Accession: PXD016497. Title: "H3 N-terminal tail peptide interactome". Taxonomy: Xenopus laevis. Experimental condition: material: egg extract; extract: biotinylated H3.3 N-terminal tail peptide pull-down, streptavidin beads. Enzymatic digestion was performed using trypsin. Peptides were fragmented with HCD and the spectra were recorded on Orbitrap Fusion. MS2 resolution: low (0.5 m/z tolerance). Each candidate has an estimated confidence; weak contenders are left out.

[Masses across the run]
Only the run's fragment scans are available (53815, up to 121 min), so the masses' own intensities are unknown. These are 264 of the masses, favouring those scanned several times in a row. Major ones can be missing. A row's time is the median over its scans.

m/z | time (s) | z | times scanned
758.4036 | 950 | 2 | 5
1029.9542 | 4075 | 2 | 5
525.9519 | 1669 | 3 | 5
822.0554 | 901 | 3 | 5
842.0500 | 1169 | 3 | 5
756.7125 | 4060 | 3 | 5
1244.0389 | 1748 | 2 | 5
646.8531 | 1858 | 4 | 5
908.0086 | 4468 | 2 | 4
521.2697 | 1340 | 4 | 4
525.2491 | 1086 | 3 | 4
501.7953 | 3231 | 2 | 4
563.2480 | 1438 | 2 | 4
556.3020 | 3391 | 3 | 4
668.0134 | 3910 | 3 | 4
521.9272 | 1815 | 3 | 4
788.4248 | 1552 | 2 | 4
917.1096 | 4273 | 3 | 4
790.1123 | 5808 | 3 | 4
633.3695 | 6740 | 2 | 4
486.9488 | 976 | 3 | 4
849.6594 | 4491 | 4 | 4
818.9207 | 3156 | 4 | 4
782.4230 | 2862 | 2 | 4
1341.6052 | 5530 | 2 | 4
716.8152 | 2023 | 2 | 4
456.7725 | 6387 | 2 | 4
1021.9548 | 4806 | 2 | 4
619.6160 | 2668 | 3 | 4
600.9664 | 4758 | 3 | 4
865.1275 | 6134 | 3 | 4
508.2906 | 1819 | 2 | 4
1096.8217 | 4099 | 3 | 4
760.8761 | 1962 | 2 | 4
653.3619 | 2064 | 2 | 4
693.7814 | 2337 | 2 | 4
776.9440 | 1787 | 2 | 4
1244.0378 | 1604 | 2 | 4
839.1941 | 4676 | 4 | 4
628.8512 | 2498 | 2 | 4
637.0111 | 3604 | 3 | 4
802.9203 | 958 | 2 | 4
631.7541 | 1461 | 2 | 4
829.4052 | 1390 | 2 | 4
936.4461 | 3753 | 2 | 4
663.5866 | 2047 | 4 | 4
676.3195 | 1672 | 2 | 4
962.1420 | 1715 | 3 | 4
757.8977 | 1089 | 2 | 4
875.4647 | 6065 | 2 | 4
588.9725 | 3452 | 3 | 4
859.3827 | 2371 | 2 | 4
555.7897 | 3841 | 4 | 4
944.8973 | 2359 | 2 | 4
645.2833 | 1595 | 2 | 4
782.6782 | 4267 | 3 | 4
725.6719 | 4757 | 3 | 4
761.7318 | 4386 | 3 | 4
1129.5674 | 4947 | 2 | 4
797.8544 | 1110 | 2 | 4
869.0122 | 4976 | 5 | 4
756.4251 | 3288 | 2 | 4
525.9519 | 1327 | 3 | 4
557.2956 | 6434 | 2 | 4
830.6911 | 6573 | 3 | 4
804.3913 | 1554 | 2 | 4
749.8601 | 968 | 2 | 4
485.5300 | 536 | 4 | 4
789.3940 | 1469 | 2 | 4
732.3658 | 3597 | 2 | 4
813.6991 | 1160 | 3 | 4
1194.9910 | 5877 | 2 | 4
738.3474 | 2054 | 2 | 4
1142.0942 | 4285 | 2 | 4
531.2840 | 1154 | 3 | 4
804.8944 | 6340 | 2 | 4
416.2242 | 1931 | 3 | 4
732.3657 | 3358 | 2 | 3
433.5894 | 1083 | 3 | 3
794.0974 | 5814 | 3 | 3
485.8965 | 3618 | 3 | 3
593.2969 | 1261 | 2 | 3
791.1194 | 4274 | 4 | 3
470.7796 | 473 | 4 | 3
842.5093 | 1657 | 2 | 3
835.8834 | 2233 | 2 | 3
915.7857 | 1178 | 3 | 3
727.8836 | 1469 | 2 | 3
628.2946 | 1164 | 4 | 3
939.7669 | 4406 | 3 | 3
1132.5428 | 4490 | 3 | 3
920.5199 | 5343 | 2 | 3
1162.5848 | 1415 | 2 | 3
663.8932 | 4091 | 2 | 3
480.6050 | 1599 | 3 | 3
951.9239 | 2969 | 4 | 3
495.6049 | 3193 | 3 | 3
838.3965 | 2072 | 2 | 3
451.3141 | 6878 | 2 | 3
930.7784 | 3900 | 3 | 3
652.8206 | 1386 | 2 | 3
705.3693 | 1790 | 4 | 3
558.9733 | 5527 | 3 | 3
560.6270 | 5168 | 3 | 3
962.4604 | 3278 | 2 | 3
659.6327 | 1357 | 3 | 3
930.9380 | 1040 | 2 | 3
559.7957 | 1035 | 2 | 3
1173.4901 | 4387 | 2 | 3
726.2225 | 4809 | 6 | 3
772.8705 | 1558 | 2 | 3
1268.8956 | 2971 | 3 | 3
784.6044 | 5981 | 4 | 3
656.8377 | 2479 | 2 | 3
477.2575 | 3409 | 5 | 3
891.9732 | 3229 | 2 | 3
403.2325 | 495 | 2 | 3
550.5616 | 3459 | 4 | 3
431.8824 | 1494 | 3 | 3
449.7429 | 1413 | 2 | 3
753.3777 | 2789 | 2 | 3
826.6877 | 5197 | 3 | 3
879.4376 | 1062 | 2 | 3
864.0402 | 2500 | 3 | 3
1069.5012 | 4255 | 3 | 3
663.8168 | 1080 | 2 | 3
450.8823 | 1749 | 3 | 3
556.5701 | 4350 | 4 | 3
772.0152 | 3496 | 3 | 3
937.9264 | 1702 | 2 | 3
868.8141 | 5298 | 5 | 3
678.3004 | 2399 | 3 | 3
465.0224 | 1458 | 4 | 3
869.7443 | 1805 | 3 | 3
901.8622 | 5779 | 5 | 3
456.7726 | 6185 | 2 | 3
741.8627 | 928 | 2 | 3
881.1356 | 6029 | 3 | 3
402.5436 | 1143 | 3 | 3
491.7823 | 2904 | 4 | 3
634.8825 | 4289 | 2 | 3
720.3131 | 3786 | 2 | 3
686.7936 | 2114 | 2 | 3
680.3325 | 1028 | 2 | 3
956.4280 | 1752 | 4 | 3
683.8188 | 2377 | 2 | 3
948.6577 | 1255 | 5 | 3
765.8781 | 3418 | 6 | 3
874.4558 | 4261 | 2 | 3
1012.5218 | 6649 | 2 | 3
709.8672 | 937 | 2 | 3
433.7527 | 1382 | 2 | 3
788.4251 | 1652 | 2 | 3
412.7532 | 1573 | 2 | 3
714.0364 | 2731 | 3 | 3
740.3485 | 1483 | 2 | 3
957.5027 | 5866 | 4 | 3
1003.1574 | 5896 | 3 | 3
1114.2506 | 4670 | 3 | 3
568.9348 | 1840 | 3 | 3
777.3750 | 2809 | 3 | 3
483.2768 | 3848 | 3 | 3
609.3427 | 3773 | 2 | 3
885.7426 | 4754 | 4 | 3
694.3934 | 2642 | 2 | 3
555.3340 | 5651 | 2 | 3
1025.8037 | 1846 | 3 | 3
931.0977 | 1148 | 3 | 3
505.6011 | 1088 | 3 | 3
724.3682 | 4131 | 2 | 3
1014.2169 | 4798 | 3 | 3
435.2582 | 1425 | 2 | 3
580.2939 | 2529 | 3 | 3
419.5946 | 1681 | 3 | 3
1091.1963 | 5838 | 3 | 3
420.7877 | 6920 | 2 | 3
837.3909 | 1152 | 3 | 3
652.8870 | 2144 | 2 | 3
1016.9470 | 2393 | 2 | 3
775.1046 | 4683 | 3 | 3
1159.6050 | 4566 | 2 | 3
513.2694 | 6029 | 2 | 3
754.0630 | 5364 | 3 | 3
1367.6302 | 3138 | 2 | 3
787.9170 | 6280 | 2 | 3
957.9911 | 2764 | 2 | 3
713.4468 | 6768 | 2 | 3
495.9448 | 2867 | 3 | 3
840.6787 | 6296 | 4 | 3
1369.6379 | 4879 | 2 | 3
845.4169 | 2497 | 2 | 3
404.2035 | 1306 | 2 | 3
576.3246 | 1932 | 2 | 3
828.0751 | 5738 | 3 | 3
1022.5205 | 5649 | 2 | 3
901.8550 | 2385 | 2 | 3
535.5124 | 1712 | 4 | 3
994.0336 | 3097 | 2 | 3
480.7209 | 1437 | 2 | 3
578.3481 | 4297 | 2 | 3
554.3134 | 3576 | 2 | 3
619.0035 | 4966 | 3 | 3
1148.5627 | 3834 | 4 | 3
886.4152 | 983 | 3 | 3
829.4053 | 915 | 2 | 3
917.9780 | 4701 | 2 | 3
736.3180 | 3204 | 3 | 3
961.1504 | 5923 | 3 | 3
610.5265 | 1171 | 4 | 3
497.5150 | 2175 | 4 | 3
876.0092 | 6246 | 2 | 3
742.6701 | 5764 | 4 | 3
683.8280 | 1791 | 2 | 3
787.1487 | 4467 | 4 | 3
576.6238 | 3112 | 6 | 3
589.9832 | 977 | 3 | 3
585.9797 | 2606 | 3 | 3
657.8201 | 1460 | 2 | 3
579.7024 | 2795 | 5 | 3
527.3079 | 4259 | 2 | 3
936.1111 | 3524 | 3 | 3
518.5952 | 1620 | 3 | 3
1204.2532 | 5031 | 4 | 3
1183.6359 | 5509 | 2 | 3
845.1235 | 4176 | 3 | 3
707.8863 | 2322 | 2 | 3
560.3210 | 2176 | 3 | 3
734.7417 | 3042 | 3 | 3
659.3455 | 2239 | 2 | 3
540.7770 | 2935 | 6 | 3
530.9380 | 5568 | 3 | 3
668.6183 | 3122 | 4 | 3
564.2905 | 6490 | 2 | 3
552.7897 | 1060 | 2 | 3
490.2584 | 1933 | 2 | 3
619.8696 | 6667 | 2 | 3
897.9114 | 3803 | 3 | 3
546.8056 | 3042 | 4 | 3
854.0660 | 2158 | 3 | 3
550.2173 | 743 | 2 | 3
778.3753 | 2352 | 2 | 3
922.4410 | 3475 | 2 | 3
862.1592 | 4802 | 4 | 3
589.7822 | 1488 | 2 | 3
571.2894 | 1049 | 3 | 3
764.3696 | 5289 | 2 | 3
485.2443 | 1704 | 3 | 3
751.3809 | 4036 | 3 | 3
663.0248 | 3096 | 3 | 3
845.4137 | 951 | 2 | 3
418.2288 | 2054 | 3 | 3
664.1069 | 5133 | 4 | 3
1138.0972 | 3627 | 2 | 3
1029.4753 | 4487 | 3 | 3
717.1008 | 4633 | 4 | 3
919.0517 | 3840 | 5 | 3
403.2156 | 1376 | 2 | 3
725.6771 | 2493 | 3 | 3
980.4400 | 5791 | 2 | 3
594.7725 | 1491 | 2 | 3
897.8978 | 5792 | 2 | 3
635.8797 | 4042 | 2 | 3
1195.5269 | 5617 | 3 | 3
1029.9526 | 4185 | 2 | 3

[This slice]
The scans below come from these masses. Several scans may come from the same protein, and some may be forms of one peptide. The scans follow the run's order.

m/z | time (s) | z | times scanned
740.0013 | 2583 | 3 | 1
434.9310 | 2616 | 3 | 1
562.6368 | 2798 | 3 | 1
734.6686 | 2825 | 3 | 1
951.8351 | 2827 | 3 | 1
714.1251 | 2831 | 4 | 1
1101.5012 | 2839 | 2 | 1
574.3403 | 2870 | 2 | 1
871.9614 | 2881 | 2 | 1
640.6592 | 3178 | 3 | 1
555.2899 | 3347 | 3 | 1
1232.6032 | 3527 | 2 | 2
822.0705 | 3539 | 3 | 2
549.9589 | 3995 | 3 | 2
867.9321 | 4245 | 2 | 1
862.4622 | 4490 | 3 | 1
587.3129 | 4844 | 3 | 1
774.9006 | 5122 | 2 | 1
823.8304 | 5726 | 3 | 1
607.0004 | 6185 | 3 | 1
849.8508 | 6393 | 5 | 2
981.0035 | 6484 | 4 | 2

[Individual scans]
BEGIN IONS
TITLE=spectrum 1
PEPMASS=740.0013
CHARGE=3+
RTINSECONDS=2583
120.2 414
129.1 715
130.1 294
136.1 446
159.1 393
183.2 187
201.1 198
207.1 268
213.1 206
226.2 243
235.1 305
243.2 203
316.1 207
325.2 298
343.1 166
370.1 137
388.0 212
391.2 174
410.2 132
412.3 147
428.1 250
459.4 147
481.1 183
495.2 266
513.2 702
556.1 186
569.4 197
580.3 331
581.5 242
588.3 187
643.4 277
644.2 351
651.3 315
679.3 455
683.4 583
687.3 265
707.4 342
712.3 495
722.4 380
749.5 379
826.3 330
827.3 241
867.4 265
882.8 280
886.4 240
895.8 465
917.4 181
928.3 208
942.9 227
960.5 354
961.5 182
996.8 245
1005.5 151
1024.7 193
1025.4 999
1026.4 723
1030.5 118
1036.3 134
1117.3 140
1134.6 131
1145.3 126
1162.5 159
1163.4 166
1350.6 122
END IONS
Assigned peaks: 183.2 y3 2+ +M[+15.9949]AK, 867.4 y7, 1025.4 y9 +SA, 513.2 y9 2+, 1350.6 y12 +PDL, 749.5 y13 2+ +F, 942.9 y16 2+ +EEE, 235.1 b2 +FS, 129.1 y1-H2O, 201.1 y2-NH3, 712.3 y6-H2O, 316.1 b3-H2O, 588.3 b10-H2O 2+, 207.1 a2, 1036.3 y18 2+ or b18 2+, 120.2 immonium F, 1026.4 y9 iso1
Shortlist:
1. FSVEEEFPDLSAHNNHM[+15.9949]AK: 0.99
From: creatine kinase (ckb.S, A0A8J1LPR8)

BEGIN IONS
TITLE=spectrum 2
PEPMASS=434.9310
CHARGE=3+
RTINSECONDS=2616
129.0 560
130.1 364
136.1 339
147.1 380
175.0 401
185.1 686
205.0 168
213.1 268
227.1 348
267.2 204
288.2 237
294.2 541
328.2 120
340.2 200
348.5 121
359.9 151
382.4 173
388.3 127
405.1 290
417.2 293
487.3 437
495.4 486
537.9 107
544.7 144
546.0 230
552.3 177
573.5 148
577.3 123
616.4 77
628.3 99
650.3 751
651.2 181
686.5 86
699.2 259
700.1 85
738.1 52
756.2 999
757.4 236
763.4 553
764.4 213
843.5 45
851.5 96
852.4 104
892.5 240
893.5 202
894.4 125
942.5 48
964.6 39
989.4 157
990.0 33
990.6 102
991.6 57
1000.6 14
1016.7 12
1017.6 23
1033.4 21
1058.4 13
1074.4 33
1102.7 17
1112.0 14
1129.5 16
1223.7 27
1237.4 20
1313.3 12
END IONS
Assigned peaks: 175.0 y1 +R, 288.2 y2 +L, 487.3 y4 +AK, 650.3 y5 +Y, 763.4 y6 +L, 382.4 y6 2+, 892.5 y7 +E, 989.4 y8 +P, 495.4 y8 2+, 546.0 y9 2+ +T, 213.1 b2 +VL, 185.1 a2, 136.1 immonium Y, 651.2 y5 iso1, 764.4 y6 iso1
Shortlist:
1. VLTPELYAKLR: 0.99
From: creatine kinase (ckb.S, A0A8J1LPR8)

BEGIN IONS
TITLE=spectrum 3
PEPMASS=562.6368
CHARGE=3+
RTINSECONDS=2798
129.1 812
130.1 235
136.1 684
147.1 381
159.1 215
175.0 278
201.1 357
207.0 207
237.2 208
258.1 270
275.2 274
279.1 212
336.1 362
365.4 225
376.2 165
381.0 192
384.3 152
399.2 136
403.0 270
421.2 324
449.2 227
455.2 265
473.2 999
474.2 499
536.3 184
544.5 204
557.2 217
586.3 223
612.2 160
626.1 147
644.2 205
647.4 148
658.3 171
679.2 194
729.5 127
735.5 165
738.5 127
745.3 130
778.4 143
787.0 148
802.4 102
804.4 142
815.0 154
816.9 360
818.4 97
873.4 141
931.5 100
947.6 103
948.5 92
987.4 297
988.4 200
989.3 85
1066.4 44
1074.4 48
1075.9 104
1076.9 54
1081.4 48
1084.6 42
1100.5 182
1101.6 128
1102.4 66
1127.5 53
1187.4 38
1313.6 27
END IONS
Assigned peaks: 147.1 y1 +K, 275.2 y2 +Q, 376.2 y3 +T, 473.2 y4 +P, 237.2 y4 2+, 586.3 y5 +I, 658.3 y12 2+, 787.0 y14 2+ +EK, 557.2 b5, 279.1 b5 2+, 644.2 b6 +S, 987.4 b9 +IDD, 1100.5 b10 +L, 129.1 y1-H2O, 258.1 y2-NH3, 455.2 y4-H2O, 988.4 b9 iso1, 1101.6 b10 iso1
Shortlist:
1. LEKGESIDDLIPTQK: 0.99
From: creatine kinase (ckb.S, A0A8J1LPR8)

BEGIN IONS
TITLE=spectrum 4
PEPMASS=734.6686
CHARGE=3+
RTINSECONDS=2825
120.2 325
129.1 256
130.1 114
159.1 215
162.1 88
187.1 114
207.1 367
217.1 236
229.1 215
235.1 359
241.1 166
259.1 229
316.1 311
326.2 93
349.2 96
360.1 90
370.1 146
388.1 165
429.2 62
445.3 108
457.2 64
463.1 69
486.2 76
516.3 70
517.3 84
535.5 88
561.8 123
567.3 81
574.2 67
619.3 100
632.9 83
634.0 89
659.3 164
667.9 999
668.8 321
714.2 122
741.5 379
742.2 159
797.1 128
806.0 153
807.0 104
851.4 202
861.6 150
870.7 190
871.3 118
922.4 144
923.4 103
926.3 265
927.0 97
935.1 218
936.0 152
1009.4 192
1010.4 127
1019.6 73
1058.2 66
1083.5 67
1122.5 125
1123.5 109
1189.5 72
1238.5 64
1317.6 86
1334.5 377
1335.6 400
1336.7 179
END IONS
Compared with scan 1, the neutral mass is about 16.00 Da lighter. Recurring here: scan 1's b2. Shifted by that mass, divided by the ion's charge: that scan's y7 to 851.4, y9 to 1009.4, y12 to 1334.5, y13 2+ to 741.5, y16 2+ to 935.1.
Assigned peaks: 349.2 y3 +MAK, 486.2 y4 +H, 714.2 y6 +NN, 851.4 y7 +H, 922.4 y8 +A, 1009.4 y9 +S, 1122.5 y10 +L, 561.8 y10 2+, 619.3 y11 2+ +D, 1334.5 y12 +P, 667.9 y12 2+, 741.5 y13 2+ +F, 806.0 y14 2+ +E, 870.7 y15 2+ +E, 935.1 y16 2+ +E, 235.1 b2 +FS, 463.1 b4 +VE, 129.1 y1-H2O, 797.1 y14-H2O 2+, 861.6 y15-H2O 2+, 217.1 b2-H2O, 316.1 b3-H2O, 574.2 b5-H2O, 207.1 a2, 120.2 immonium F, 923.4 y8 iso1, 1010.4 y9 iso1, 1123.5 y10 iso1
Shortlist:
1. FSVEEEFPDLSAHNNHMAK: 0.99
From: creatine kinase (ckb.S, A0A8J1LPR8)

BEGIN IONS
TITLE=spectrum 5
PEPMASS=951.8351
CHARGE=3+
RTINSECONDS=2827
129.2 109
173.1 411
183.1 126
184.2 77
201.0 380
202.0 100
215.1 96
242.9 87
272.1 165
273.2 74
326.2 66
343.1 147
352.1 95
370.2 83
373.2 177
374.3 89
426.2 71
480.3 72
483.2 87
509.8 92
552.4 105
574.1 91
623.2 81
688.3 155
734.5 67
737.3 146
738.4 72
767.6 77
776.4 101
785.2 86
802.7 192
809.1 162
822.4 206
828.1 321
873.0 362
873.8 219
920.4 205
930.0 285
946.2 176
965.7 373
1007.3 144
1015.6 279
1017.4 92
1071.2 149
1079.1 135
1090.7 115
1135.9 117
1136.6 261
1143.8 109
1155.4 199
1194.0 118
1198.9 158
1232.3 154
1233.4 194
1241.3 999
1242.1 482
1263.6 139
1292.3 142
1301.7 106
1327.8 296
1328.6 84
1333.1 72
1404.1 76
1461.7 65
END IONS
Assigned peaks: 483.2 y14 3+, 767.6 y15 2+ +S, 873.0 y17 2+ +PN, 930.0 y18 2+ +N, 965.7 y19 2+ +A, 1079.1 y21 2+ +QV, 1136.6 y22 2+ +N, 1241.3 y24 2+ +PL, 828.1 y24 3+, 201.0 b2 +TV, 272.1 b3 +A, 373.2 b4 +T, 1232.3 y24-H2O 2+, 183.1 b2-H2O, 1461.7 b15-NH3, 173.1 a2, 688.3 y6-NH3 or y13 2+, 946.2 p-H2O 3+
Shortlist:
1. TVATPLNQVANPNSAIFGGAKPREGSEK: 0.90
From: Eukaryotic translation initiation factor 4H (eif4h.S, Q6PAA5)

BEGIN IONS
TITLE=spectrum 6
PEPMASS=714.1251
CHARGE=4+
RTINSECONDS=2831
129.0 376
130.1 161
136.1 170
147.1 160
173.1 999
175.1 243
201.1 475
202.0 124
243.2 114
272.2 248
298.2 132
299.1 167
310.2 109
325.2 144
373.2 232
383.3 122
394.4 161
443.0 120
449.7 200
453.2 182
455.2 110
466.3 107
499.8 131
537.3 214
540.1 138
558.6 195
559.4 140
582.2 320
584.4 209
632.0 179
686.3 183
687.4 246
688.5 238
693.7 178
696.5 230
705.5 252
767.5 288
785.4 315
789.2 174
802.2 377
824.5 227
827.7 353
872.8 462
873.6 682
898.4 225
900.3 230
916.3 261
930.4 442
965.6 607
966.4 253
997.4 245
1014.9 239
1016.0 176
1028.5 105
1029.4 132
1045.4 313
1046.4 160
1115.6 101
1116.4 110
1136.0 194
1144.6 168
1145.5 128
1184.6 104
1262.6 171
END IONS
Same neutral mass as scan 5, in a different charge state and at about the same time. Recurring here: that scan's b2, b3, b4, y15 2+, y17 2+, y19 2+ and y24 3+.
Assigned peaks: 147.1 y1 +K, 705.5 y6, 802.2 y7 +P, 930.4 y8 +K, 1115.6 y11 +GGA, 1262.6 y12 +F, 632.0 y12 2+, 767.5 y15 2+ +SAI, 824.5 y16 2+ +N, 872.8 y17 2+ +P, 965.6 y19 2+ +AN, 1014.9 y20 2+ +V, 1136.0 y22 2+ +NQ, 827.7 y24 3+ +PL, 201.1 b2 +TV, 272.2 b3 +A, 373.2 b4 +T, 898.4 b18 2+, 129.0 y1-H2O, 687.4 y6-H2O, 785.4 y7-NH3, 173.1 a2
Shortlist:
1. TVATPLNQVANPNSAIFGGAKPREGSEK: 0.99
From: Eukaryotic translation initiation factor 4H (eif4h.S, Q6PAA5)

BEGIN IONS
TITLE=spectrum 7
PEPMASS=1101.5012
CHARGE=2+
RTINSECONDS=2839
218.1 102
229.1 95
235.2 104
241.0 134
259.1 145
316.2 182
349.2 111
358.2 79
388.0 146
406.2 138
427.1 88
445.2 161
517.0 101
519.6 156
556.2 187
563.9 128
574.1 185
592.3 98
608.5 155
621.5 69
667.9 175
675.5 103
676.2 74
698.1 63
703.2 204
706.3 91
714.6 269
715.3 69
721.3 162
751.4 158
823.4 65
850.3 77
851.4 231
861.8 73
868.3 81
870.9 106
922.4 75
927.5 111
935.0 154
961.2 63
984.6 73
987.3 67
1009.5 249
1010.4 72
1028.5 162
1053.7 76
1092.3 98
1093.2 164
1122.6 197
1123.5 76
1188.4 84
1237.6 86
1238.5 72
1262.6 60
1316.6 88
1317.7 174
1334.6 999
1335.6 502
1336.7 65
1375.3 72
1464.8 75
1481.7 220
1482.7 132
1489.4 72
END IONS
Same neutral mass as scan 4, in a different charge state and at about the same time. The peaks in common include that scan's y7, y8, y9, y10, y12, y12 2+, y15 2+ and y16 2+.
Assigned peaks: 218.1 y2 +AK, 349.2 y3 +M, 851.4 y7, 922.4 y8 +A, 1009.5 y9 +S, 1122.6 y10 +L, 1237.6 y11 +D, 1334.6 y12 +P, 667.9 y12 2+, 1481.7 y13 +F, 870.9 y15 2+ +EE, 935.0 y16 2+ +E, 984.6 y17 2+ +V, 235.2 b2 +FS, 592.3 b5 +VEE, 721.3 b6 +E, 868.3 b7 +F, 927.5 b16 2+, 1316.6 y12-H2O, 1317.7 y12-NH3, 1464.8 y13-NH3, 316.2 b3-H2O, 445.2 b4-H2O, 703.2 b6-H2O, 1262.6 b11-H2O, 1092.3 p-H2O 2+, 1010.4 y9 iso1, 1123.5 y10 iso1, 1238.5 y11 iso1, 1335.6 y12 iso1, 1482.7 y13 iso1
Shortlist:
1. FSVEEEFPDLSAHNNHMAK: 0.99
From: creatine kinase (ckb.S, A0A8J1LPR8)

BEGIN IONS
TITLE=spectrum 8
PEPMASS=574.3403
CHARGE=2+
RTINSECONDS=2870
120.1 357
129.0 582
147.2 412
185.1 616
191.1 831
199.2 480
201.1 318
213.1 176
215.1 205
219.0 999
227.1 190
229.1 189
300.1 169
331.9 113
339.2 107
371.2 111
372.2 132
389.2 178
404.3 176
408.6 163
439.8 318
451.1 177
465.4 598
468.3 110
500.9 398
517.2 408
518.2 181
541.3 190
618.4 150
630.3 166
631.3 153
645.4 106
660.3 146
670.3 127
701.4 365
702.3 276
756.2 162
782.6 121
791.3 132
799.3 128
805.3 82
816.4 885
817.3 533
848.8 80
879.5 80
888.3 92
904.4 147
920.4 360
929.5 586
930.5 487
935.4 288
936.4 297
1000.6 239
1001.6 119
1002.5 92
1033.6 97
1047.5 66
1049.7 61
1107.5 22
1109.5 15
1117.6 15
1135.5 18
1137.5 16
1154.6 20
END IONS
Assigned peaks: 147.2 y1 +K, 389.2 y3 +LE, 517.2 y4 +K, 630.3 y5 +I, 701.4 y6 +A, 816.4 y7 +D, 929.5 y8 +I, 465.4 y8 2+, 1000.6 y9 +A, 500.9 y9 2+, 219.0 b2 +FA, 518.2 b5 +IDA, 129.0 y1-H2O, 372.2 y3-NH3, 201.1 b2-H2O, 191.1 a2, 371.2 y3-H2O or b7-H2O 2+, 817.3 y7 iso1
Shortlist:
1. FAIDAIKLEK: 0.99
From: Transaldolase (XELAEV_18022141mg, A0A974HNE9)

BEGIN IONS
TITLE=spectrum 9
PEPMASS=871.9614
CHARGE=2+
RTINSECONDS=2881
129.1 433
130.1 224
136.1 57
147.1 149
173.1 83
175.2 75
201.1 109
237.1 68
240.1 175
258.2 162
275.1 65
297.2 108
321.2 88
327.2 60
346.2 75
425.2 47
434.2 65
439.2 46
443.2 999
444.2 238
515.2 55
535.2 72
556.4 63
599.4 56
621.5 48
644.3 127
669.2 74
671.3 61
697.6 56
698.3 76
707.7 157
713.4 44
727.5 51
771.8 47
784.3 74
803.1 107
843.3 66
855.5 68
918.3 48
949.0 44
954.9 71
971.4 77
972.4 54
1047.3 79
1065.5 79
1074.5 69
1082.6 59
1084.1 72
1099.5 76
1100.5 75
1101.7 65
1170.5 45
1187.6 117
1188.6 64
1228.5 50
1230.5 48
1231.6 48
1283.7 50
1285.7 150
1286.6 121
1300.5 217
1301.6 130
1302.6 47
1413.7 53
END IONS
Assigned peaks: 147.1 y1 +K, 275.1 y2 +Q, 346.2 y3 +A, 443.2 y4 +P, 556.4 y5 +I, 784.3 y7 +DL, 1099.5 y10 +SID, 1285.7 y12 +GE, 1413.7 y13 +K, 707.7 y13 2+, 201.1 b2 +SL, 515.2 b5 +EKG, 644.3 b6 +E, 1074.5 b10, 1187.6 b11 +L, 1300.5 b12 +I, 129.1 y1-H2O, 258.2 y2-NH3, 425.2 y4-H2O, 1082.6 y10-NH3, 713.4 b7-H2O, 1170.5 b11-NH3, 1283.7 b12-NH3, 173.1 a2, 444.2 y4 iso1, 1188.6 b11 iso1, 1286.6 y12 iso1, 1301.6 b12 iso1
Shortlist:
1. SLEKGESIDDLIPAQK: 0.99
From: a variant or close relative of creatine kinase (ckb.S, A0A8J1LPR8)

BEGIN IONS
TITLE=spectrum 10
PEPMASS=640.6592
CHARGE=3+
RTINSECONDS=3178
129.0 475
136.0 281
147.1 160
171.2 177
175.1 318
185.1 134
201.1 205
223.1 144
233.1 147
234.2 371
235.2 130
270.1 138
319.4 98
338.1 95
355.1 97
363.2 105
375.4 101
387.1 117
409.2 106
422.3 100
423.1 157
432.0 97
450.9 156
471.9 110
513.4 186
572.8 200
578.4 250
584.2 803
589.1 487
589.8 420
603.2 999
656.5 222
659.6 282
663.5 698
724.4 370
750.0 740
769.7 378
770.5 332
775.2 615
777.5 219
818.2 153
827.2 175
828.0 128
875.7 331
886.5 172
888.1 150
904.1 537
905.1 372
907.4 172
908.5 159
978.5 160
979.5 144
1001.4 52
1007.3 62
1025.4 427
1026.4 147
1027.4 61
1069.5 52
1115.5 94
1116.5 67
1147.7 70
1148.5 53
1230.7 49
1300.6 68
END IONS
Assigned peaks: 175.1 y1 +R, 589.1 y5, 777.5 y7 +TS, 185.1 b2 +AL, 886.5 b8, 750.0 b15-H2O 2+
Shortlist:
1. ALEEKISDQAGTSSVPMR picked at isotope +1: 0.20
2. M[+15.9949]SVFIVGIDPNGAAGKDGR: 0.10
Another sequence also explains some of the peaks.

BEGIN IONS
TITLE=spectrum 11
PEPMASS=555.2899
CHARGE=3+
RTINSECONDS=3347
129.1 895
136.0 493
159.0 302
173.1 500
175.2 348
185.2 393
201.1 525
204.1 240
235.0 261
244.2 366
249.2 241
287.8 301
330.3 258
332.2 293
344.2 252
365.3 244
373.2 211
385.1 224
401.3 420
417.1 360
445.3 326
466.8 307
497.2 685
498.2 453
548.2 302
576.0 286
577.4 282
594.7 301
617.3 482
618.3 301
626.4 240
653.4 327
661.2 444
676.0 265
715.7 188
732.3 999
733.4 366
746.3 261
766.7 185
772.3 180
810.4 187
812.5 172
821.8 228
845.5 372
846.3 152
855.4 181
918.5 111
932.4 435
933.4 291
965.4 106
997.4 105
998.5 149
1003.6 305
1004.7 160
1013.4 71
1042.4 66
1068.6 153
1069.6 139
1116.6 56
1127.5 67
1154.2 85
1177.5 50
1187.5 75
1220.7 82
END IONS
Assigned peaks: 204.1 y2 +GK, 332.2 y3 +K, 445.3 y4 +L, 617.3 y6 +GD, 845.5 y8 +LD, 1003.6 y10 +AS, 1116.6 y11 +L, 373.2 y11 3+, 1187.5 y12 +A, 594.7 y12 2+, 715.7 y14 2+ +IE, 235.0 b2 +M[+15.9949]S, 548.2 b5 +IEA, 661.2 b6 +L, 129.1 y1-H2O, 401.3 b8-H2O 2+, 466.8 y9 2+ or b9 2+, 732.3 y7 or b7, 932.4 y9 or b9, 846.3 y8 iso1, 1004.7 y10 iso1
Shortlist:
1. M[+15.9949]SIEALASLDGDLKGK: 0.99
From: creatine kinase (ckb.S, A0A8J1LPR8)

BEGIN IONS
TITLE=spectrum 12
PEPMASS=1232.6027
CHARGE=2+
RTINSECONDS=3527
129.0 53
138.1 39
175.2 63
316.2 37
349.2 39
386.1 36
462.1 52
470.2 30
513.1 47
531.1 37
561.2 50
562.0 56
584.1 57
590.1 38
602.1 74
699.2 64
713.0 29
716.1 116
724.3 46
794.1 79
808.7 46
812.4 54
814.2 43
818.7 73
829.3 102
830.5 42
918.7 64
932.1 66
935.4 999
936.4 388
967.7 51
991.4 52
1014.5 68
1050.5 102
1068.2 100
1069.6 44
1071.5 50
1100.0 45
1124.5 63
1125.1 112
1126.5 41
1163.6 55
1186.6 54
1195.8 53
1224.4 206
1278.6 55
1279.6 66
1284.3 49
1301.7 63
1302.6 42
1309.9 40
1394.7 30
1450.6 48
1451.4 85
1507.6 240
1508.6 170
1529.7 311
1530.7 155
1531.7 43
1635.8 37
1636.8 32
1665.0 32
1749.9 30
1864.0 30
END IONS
Assigned peaks: 175.2 y1 +R, 349.2 y3 +SS, 462.1 y4 +L, 561.2 y5 +V, 724.3 y6 +Y, 935.4 y8 +PN, 1050.5 y9 +D, 1163.6 y10 +L, 1278.6 y11 +D, 1450.6 y13 +GD, 1507.6 y14 +G, 1635.8 y15 +K, 932.1 y17 2+ +NL, 1068.2 y20 2+ +NSA, 1124.5 y21 2+ +I, 531.1 b5, 602.1 b6 +A, 716.1 b7 +N, 829.3 b8 +L, 1014.5 b10 +KG, 1071.5 b11 +G, 1186.6 b12 +D, 1301.7 b13 +D, 1529.7 b15 +LD, 513.1 b5-H2O, 584.1 b6-H2O, 699.2 b7-NH3, 812.4 b8-NH3, 1224.4 p-NH3 2+, 936.4 y8 iso1, 1302.6 b13 iso1, 1508.6 y14 iso1, 1530.7 b15 iso1, 1636.8 y15 iso1
Shortlist:
1. TDINSANLKGGDDLDPNYVLSSR: 0.99
From: a variant or close relative of creatine kinase (ckb.S, A0A8J1LPR8)

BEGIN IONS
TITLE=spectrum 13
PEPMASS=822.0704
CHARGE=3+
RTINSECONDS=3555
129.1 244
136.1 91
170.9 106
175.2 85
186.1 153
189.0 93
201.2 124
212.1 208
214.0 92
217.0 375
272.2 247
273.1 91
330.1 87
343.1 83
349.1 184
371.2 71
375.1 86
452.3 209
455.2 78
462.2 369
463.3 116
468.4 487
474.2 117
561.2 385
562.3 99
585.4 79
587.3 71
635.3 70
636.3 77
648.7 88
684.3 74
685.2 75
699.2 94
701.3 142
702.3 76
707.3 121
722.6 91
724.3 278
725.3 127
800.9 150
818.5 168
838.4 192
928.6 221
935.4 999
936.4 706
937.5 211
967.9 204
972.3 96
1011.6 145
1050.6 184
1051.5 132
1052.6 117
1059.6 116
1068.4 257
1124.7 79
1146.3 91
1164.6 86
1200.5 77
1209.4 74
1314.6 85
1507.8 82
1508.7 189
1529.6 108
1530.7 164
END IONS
Same neutral mass as scan 12, in a different charge state and at about the same time. Recurring here: that scan's y4, y5, y6, y8, y9, y14, y20 2+ and y21 2+.
Assigned peaks: 349.1 y3 +SSR, 462.2 y4 +L, 561.2 y5 +V, 724.3 y6 +Y, 838.4 y7 +N, 935.4 y8 +P, 468.4 y8 2+, 1050.6 y9 +D, 1507.8 y14, 818.5 y15 2+ +K, 967.9 y18 2+ +ANL, 1068.4 y20 2+ +NS, 1124.7 y21 2+ +I, 217.0 b2 +TD, 330.1 b3 +I, 1529.6 b15, 707.3 y6-NH3, 189.0 a2, 175.2 y1 or y3 2+, 136.1 immonium Y, 463.3 y4 iso1, 562.3 y5 iso1, 725.3 y6 iso1, 936.4 y8 iso1, 1051.5 y9 iso1
Shortlist:
1. TDINSANLKGGDDLDPNYVLSSR: 0.99
From: a variant or close relative of creatine kinase (ckb.S, A0A8J1LPR8)

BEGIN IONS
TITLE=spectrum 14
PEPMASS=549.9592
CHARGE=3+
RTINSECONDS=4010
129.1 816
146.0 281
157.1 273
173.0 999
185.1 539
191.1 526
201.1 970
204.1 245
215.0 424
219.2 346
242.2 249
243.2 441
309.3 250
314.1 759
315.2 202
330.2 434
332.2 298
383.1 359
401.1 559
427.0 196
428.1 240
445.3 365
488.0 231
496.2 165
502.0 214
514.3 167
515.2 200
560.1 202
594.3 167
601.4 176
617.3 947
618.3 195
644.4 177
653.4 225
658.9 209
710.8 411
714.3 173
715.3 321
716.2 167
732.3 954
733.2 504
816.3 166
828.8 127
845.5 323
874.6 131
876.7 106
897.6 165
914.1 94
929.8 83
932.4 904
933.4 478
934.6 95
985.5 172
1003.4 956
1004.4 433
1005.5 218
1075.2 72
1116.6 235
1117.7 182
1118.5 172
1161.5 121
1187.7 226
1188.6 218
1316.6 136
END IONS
Compared with scan 11, the neutral mass is about 15.99 Da lighter. Recurring here: scan 11's y4, y6, y8, y10, y11, y12, y12 2+ and y14 2+. Moved by the same mass: that scan's b2 to 219.2.
Assigned peaks: 204.1 y2 +GK, 445.3 y4 +LK, 560.1 y5 +D, 617.3 y6 +G, 309.3 y6 2+, 732.3 y7 +D, 845.5 y8 +L, 932.4 y9 +S, 1003.4 y10 +A, 1116.6 y11 +L, 1187.7 y12 +A, 594.3 y12 2+, 715.3 y14 2+ +IE, 219.2 b2 +MS, 129.1 y1-H2O, 201.1 b2-H2O, 514.3 b5-H2O, 191.1 a2, 314.1 y3-H2O or b3-H2O, 332.2 y3 or b3, 658.9 y13 2+ or b13 2+, 1316.6 b13 or y13, 618.3 y6 iso1, 733.2 y7 iso1, 933.4 y9 iso1, 1004.4 y10 iso1, 1117.7 y11 iso1
Shortlist:
1. MSIEALASLDGDLKGK: 0.99
From: creatine kinase (ckb.S, A0A8J1LPR8)

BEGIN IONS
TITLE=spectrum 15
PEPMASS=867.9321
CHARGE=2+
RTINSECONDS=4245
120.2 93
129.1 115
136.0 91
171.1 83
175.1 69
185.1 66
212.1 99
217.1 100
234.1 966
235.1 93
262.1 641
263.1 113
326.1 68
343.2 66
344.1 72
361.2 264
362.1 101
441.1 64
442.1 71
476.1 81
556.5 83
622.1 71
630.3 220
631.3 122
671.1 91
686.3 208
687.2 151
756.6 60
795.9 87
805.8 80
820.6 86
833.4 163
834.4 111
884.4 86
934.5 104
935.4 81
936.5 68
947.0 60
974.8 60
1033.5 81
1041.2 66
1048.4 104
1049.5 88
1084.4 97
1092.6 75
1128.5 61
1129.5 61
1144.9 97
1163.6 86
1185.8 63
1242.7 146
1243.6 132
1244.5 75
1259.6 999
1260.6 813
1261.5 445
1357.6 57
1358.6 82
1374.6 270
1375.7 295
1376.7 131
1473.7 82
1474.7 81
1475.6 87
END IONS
Assigned peaks: 686.3 y6, 833.4 y7 +F, 934.5 y8 +T, 1048.4 y9 +N, 1259.6 y11 +PN, 630.3 y11 2+, 1374.6 y12 +D, 1473.7 y13 +V, 262.1 b2 +NF, 361.2 b3 +V, 476.1 b4 +D, 1357.6 y12-NH3, 343.2 b3-H2O, 344.1 b3-NH3, 1358.6 b12-H2O, 234.1 a2, 120.2 immonium F, 834.4 y7 iso1, 1049.5 y9 iso1, 1260.6 y11 iso1, 1474.7 y13 iso1
Shortlist:
1. NFVDPNNTFGNRNLL: 0.99
From: Alkylglycerone-phosphate synthase (agps.S, A0A8J1LZF1)

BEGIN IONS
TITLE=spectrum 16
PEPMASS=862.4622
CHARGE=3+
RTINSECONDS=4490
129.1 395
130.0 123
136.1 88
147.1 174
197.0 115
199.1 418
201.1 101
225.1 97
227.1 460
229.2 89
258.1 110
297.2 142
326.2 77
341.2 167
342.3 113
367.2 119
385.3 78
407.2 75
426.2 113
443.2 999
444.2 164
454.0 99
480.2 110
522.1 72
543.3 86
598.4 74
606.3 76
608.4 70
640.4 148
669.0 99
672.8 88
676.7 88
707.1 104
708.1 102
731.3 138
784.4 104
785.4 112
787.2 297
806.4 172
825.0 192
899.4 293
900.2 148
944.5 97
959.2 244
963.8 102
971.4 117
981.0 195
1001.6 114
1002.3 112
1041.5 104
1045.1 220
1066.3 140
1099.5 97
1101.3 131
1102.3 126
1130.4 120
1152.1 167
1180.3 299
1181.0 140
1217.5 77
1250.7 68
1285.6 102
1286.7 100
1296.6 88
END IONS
Compared with scan 9, the neutral mass is about 842.46 Da heavier. Recurring here: that scan's y1, y4, y7, y10 and y12.
Assigned peaks: 147.1 y1 +K, 443.2 y4 +PAQ, 784.4 y7 +DLI, 899.4 y8 +D, 1099.5 y10 +SI, 1285.6 y12 +GE, 1066.3 y19 2+, 1130.4 y20 2+ +E, 1180.3 y21 2+ +V, 825.0 y22 3+ +L, 227.1 b2 +LL, 326.2 b3 +V, 522.1 b9 2+, 959.2 b17 2+, 129.1 y1-H2O, 258.1 y2-NH3, 426.2 y4-NH3, 199.1 a2, 787.2 y21 3+ or b14 2+, 444.2 y4 iso1, 1286.7 y12 iso1
Shortlist:
1. LLVEMEKSLEKGESIDDLIPAQK: 0.99
From: a variant or close relative of creatine kinase (ckb.S, A0A8J1LPR8)

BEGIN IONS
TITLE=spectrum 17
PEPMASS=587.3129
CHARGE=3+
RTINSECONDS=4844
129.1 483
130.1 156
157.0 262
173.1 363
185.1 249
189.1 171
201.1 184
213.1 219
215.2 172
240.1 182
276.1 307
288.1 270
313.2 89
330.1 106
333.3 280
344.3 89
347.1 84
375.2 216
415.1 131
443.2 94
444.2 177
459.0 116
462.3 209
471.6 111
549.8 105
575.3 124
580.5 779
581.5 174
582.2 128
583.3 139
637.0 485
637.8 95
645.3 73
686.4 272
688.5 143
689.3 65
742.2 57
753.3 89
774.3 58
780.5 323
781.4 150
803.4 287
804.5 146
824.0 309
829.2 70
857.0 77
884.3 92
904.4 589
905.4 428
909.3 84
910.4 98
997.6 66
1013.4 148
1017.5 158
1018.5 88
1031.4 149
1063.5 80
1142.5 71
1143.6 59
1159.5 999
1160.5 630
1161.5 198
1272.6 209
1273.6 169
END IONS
Assigned peaks: 276.1 y2 +EK, 1159.5 y9, 580.5 y9 2+, 1272.6 y10 +L, 637.0 y10 2+, 686.4 y11 2+ +V, 780.5 y13 2+ +GM, 824.0 y14 2+ +S, 549.8 y14 3+, 201.1 b2 +LS, 129.1 y1-H2O, 1142.5 y9-NH3, 240.1 b3-H2O, 583.3 b6-H2O, 173.1 a2, 575.3 y4-H2O or b11-H2O 2+, 1143.6 y9-NH3 iso1, 1160.5 y9 iso1, 1273.6 y10 iso1
Shortlist:
1. LSGMVLPALREWMEK: 0.90
From: Alkylglycerone-phosphate synthase (agps.S, A0A8J1LZF1)

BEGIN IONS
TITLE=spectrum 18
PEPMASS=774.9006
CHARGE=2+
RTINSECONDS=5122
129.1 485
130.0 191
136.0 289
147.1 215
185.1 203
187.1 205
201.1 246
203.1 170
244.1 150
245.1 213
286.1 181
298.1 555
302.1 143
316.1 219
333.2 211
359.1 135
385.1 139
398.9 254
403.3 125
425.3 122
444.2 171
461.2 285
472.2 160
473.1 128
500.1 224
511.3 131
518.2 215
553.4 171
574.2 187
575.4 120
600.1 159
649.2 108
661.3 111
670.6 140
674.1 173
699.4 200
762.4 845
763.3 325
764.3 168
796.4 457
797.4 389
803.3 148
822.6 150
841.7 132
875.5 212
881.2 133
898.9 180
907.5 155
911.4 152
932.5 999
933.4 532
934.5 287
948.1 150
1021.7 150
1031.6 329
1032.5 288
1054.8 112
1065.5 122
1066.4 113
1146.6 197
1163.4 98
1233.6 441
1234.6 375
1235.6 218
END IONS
Assigned peaks: 147.1 y1 +K, 333.2 y3 +SV, 461.2 y4 +Q, 574.2 y5 +L, 762.4 y7 +GM, 875.5 y8 +I, 932.5 y9 +G, 1031.6 y10 +V, 1146.6 y11 +D, 1233.6 y12 +S, 203.1 b2 +DS, 316.1 b3 +I, 518.2 b5 +SD, 129.1 y1-H2O, 444.2 y4-NH3, 185.1 b2-H2O, 298.1 b3-H2O, 385.1 b4-H2O, 500.1 b5-H2O, 674.1 b7 or y13 2+, 763.3 y7 iso1, 933.4 y9 iso1, 1234.6 y12 iso1
Shortlist:
1. DSISDVGIGMLQSVK: 0.99
From: Alkylglycerone-phosphate synthase (agps.S, A0A8J1LZF1)

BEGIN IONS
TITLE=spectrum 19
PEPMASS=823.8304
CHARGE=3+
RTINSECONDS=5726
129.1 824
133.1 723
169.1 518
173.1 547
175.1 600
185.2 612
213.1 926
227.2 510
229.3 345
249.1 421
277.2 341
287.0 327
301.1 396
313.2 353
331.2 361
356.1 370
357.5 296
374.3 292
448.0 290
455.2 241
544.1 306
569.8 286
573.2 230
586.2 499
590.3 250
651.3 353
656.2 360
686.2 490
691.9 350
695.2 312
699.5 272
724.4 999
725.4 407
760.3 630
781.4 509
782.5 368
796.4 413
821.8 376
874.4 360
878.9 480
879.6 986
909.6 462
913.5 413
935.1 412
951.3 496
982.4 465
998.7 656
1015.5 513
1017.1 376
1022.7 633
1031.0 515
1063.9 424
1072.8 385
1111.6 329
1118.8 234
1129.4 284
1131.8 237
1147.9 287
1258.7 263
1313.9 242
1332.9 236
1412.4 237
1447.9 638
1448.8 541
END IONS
Assigned peaks: 175.1 y1 +R, 781.4 y7, 1447.9 y13, 878.9 y16 2+ +PVL, 1072.8 y19 2+ +EEE, 1129.4 y20 2+ +L, 213.1 b2 +VL, 455.2 b4 +LE, 357.5 b6 2+ +EE, 1147.9 b21 2+, 1118.8 y10-NH3, 1332.9 y12-H2O, 185.2 a2, 724.4 y13 2+ or b13 2+, 909.6 y8 or b8, 1022.7 y9 or b9, 1448.8 y13 iso1
Shortlist:
1. VLLEEEPVLPNTIIKSPVPLLR: 0.90
From: 5'-3' exoribonuclease (xrn2.L, A0A1L8G7M9)

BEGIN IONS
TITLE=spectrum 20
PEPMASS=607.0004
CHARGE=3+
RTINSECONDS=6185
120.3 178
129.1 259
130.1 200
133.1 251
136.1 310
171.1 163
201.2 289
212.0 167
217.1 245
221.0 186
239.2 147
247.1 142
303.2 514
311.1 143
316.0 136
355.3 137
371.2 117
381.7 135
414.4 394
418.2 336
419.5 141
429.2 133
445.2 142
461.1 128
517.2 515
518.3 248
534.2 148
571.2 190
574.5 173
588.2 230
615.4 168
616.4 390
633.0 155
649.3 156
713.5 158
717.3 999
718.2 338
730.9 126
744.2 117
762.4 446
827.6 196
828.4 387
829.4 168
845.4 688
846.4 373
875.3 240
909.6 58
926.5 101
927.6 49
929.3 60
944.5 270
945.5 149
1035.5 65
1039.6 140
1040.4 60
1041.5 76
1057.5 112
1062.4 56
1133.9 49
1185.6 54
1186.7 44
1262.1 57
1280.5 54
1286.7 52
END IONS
Assigned peaks: 303.2 y3 +GVK, 418.2 y4 +D, 517.2 y5 +V, 616.4 y6 +V, 717.3 y7 +T, 845.4 y8 +Q, 944.5 y9 +V, 1057.5 y10 +L, 171.1 b2 +LG, 534.2 b5 +FSE, 762.4 b7 +VE, 875.3 b8 +L, 129.1 y1-H2O, 414.4 y8-H2O 2+, 926.5 y9-H2O, 615.4 b6-H2O, 744.2 b7-H2O, 429.2 b8-H2O 2+, 1185.6 b11-H2O, 120.3 immonium F, 718.2 y7 iso1, 846.4 y8 iso1, 927.6 y9-H2O iso1, 945.5 y9 iso1
Shortlist:
1. LGFSEVELVQTVVDGVK: 0.99
From: creatine kinase (ckb.S, A0A8J1LPR8)

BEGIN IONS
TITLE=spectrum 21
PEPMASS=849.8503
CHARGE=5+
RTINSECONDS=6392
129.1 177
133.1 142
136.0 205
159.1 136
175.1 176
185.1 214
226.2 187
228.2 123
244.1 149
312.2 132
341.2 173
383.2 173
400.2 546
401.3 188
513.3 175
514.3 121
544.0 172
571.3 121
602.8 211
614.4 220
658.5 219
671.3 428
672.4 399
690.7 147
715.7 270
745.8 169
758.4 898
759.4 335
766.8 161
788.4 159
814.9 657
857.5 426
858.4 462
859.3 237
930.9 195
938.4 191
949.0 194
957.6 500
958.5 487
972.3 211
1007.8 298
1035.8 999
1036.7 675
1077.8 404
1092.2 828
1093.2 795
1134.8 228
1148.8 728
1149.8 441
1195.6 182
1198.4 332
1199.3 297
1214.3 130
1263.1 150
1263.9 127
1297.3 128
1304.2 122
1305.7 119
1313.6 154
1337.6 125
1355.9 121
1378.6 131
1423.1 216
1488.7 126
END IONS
Assigned peaks: none made
Shortlist: no confident match

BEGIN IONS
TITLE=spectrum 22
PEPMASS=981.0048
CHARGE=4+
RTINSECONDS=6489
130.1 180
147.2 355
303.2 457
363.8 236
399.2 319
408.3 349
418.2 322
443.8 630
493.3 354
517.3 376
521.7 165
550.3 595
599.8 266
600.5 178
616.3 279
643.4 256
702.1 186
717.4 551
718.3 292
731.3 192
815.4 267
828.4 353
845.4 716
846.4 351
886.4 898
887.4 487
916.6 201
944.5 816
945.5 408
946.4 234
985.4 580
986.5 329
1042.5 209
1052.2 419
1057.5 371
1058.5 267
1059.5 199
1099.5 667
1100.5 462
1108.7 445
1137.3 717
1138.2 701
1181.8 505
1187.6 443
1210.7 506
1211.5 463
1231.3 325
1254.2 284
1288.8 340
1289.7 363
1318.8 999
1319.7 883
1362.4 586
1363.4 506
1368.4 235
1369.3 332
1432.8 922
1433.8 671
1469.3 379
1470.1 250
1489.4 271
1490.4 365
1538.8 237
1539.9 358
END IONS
Against scan 20, this peptide measures about 2102.01 Da heavier. The peaks in common include that scan's y3, y4, y5, y6, y7, y8, y9 and y10.
Assigned peaks: 147.2 y1 +K, 303.2 y3 +GV, 418.2 y4 +D, 517.3 y5 +V, 616.3 y6 +V, 717.4 y7 +T, 845.4 y8 +Q, 944.5 y9 +V, 1057.5 y10 +L, 1181.8 y22 2+, 1231.3 y23 2+ +V, 1288.8 y24 2+ +D, 1362.4 y25 2+ +F, 815.4 b9, 408.3 b9 2+, 886.4 b10 +A, 443.8 b10 2+, 985.4 b11 +V, 493.3 b11 2+, 1042.5 b12 +G, 521.7 b12 2+, 1099.5 b13 +G, 550.3 b13 2+, 599.8 b14 2+ +V, 731.3 b16 2+ +FD, 916.6 b20 2+, 1052.2 b22 2+ +DR, 1108.7 b23 2+ +L, 1137.3 b24 2+ +G, 1210.7 b25 2+ +F, 1254.2 b26 2+ +S, 1318.8 b27 2+ +E, 1368.4 b28 2+ +V, 1432.8 b29 2+ +E, 1489.4 b30 2+ +L, 1538.8 b31 2+ +V, 363.8 b8-H2O 2+, 643.4 y12 2+ or b7, 718.3 y7 iso1, 846.4 y8 iso1, 887.4 b10 iso1, 945.5 y9 iso1, 986.5 b11 iso1, 1058.5 y10 iso1, 1100.5 b13 iso1
Shortlist:
1. RGTGGVDTAAVGGVFDVSNADRLGFSEVELVQTVVDGVK: 0.99
From: creatine kinase (ckb.S, A0A8J1LPR8)

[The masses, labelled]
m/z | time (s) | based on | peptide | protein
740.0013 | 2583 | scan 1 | FSVEEEFPDLSAHNNHM[+15.9949]AK | ckb.S
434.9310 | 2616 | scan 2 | VLTPELYAKLR | ckb.S
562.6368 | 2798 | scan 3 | LEKGESIDDLIPTQK | ckb.S
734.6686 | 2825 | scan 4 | FSVEEEFPDLSAHNNHMAK | ckb.S
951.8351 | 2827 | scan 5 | TVATPLNQVANPNSAIFGGAKPREGSEK | eif4h.S
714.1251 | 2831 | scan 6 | TVATPLNQVANPNSAIFGGAKPREGSEK | eif4h.S
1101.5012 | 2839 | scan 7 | FSVEEEFPDLSAHNNHMAK | ckb.S
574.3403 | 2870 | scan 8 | FAIDAIKLEK | Transaldolase (A0A974HNE9)
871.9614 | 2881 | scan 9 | SLEKGESIDDLIPAQK | a variant or close relative of ckb.S
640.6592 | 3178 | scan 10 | ALEEKISDQAGTSSVPMR picked at isotope +1 (only a guess) | -
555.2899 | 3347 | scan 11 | M[+15.9949]SIEALASLDGDLKGK | ckb.S
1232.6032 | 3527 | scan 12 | TDINSANLKGGDDLDPNYVLSSR | a variant or close relative of ckb.S
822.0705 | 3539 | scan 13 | TDINSANLKGGDDLDPNYVLSSR | a variant or close relative of ckb.S
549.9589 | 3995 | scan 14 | MSIEALASLDGDLKGK | ckb.S
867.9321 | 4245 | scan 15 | NFVDPNNTFGNRNLL | agps.S
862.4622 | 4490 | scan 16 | LLVEMEKSLEKGESIDDLIPAQK | a variant or close relative of ckb.S
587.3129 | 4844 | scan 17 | LSGMVLPALREWMEK | agps.S
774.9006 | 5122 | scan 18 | DSISDVGIGMLQSVK | agps.S
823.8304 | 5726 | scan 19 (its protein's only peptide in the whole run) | VLLEEEPVLPNTIIKSPVPLLR | xrn2.L (rests on one peptide)
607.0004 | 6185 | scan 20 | LGFSEVELVQTVVDGVK | ckb.S
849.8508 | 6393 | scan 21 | no label | -
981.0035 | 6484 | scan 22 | RGTGGVDTAAVGGVFDVSNADRLGFSEVELVQTVVDGVK | ckb.S

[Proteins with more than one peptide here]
- Scans 1, 2, 3, 4, 7, 9, 11, 12, 13, 14, 16, 20 and 22: 9 peptides of creatine kinase (ckb.S, A0A8J1LPR8) or of its close relatives.
- Scans 15, 17 and 18: 3 peptides of Alkylglycerone-phosphate synthase (agps.S, A0A8J1LZF1). These scans cover residues 126-140 and 635-664 of its 664 residues.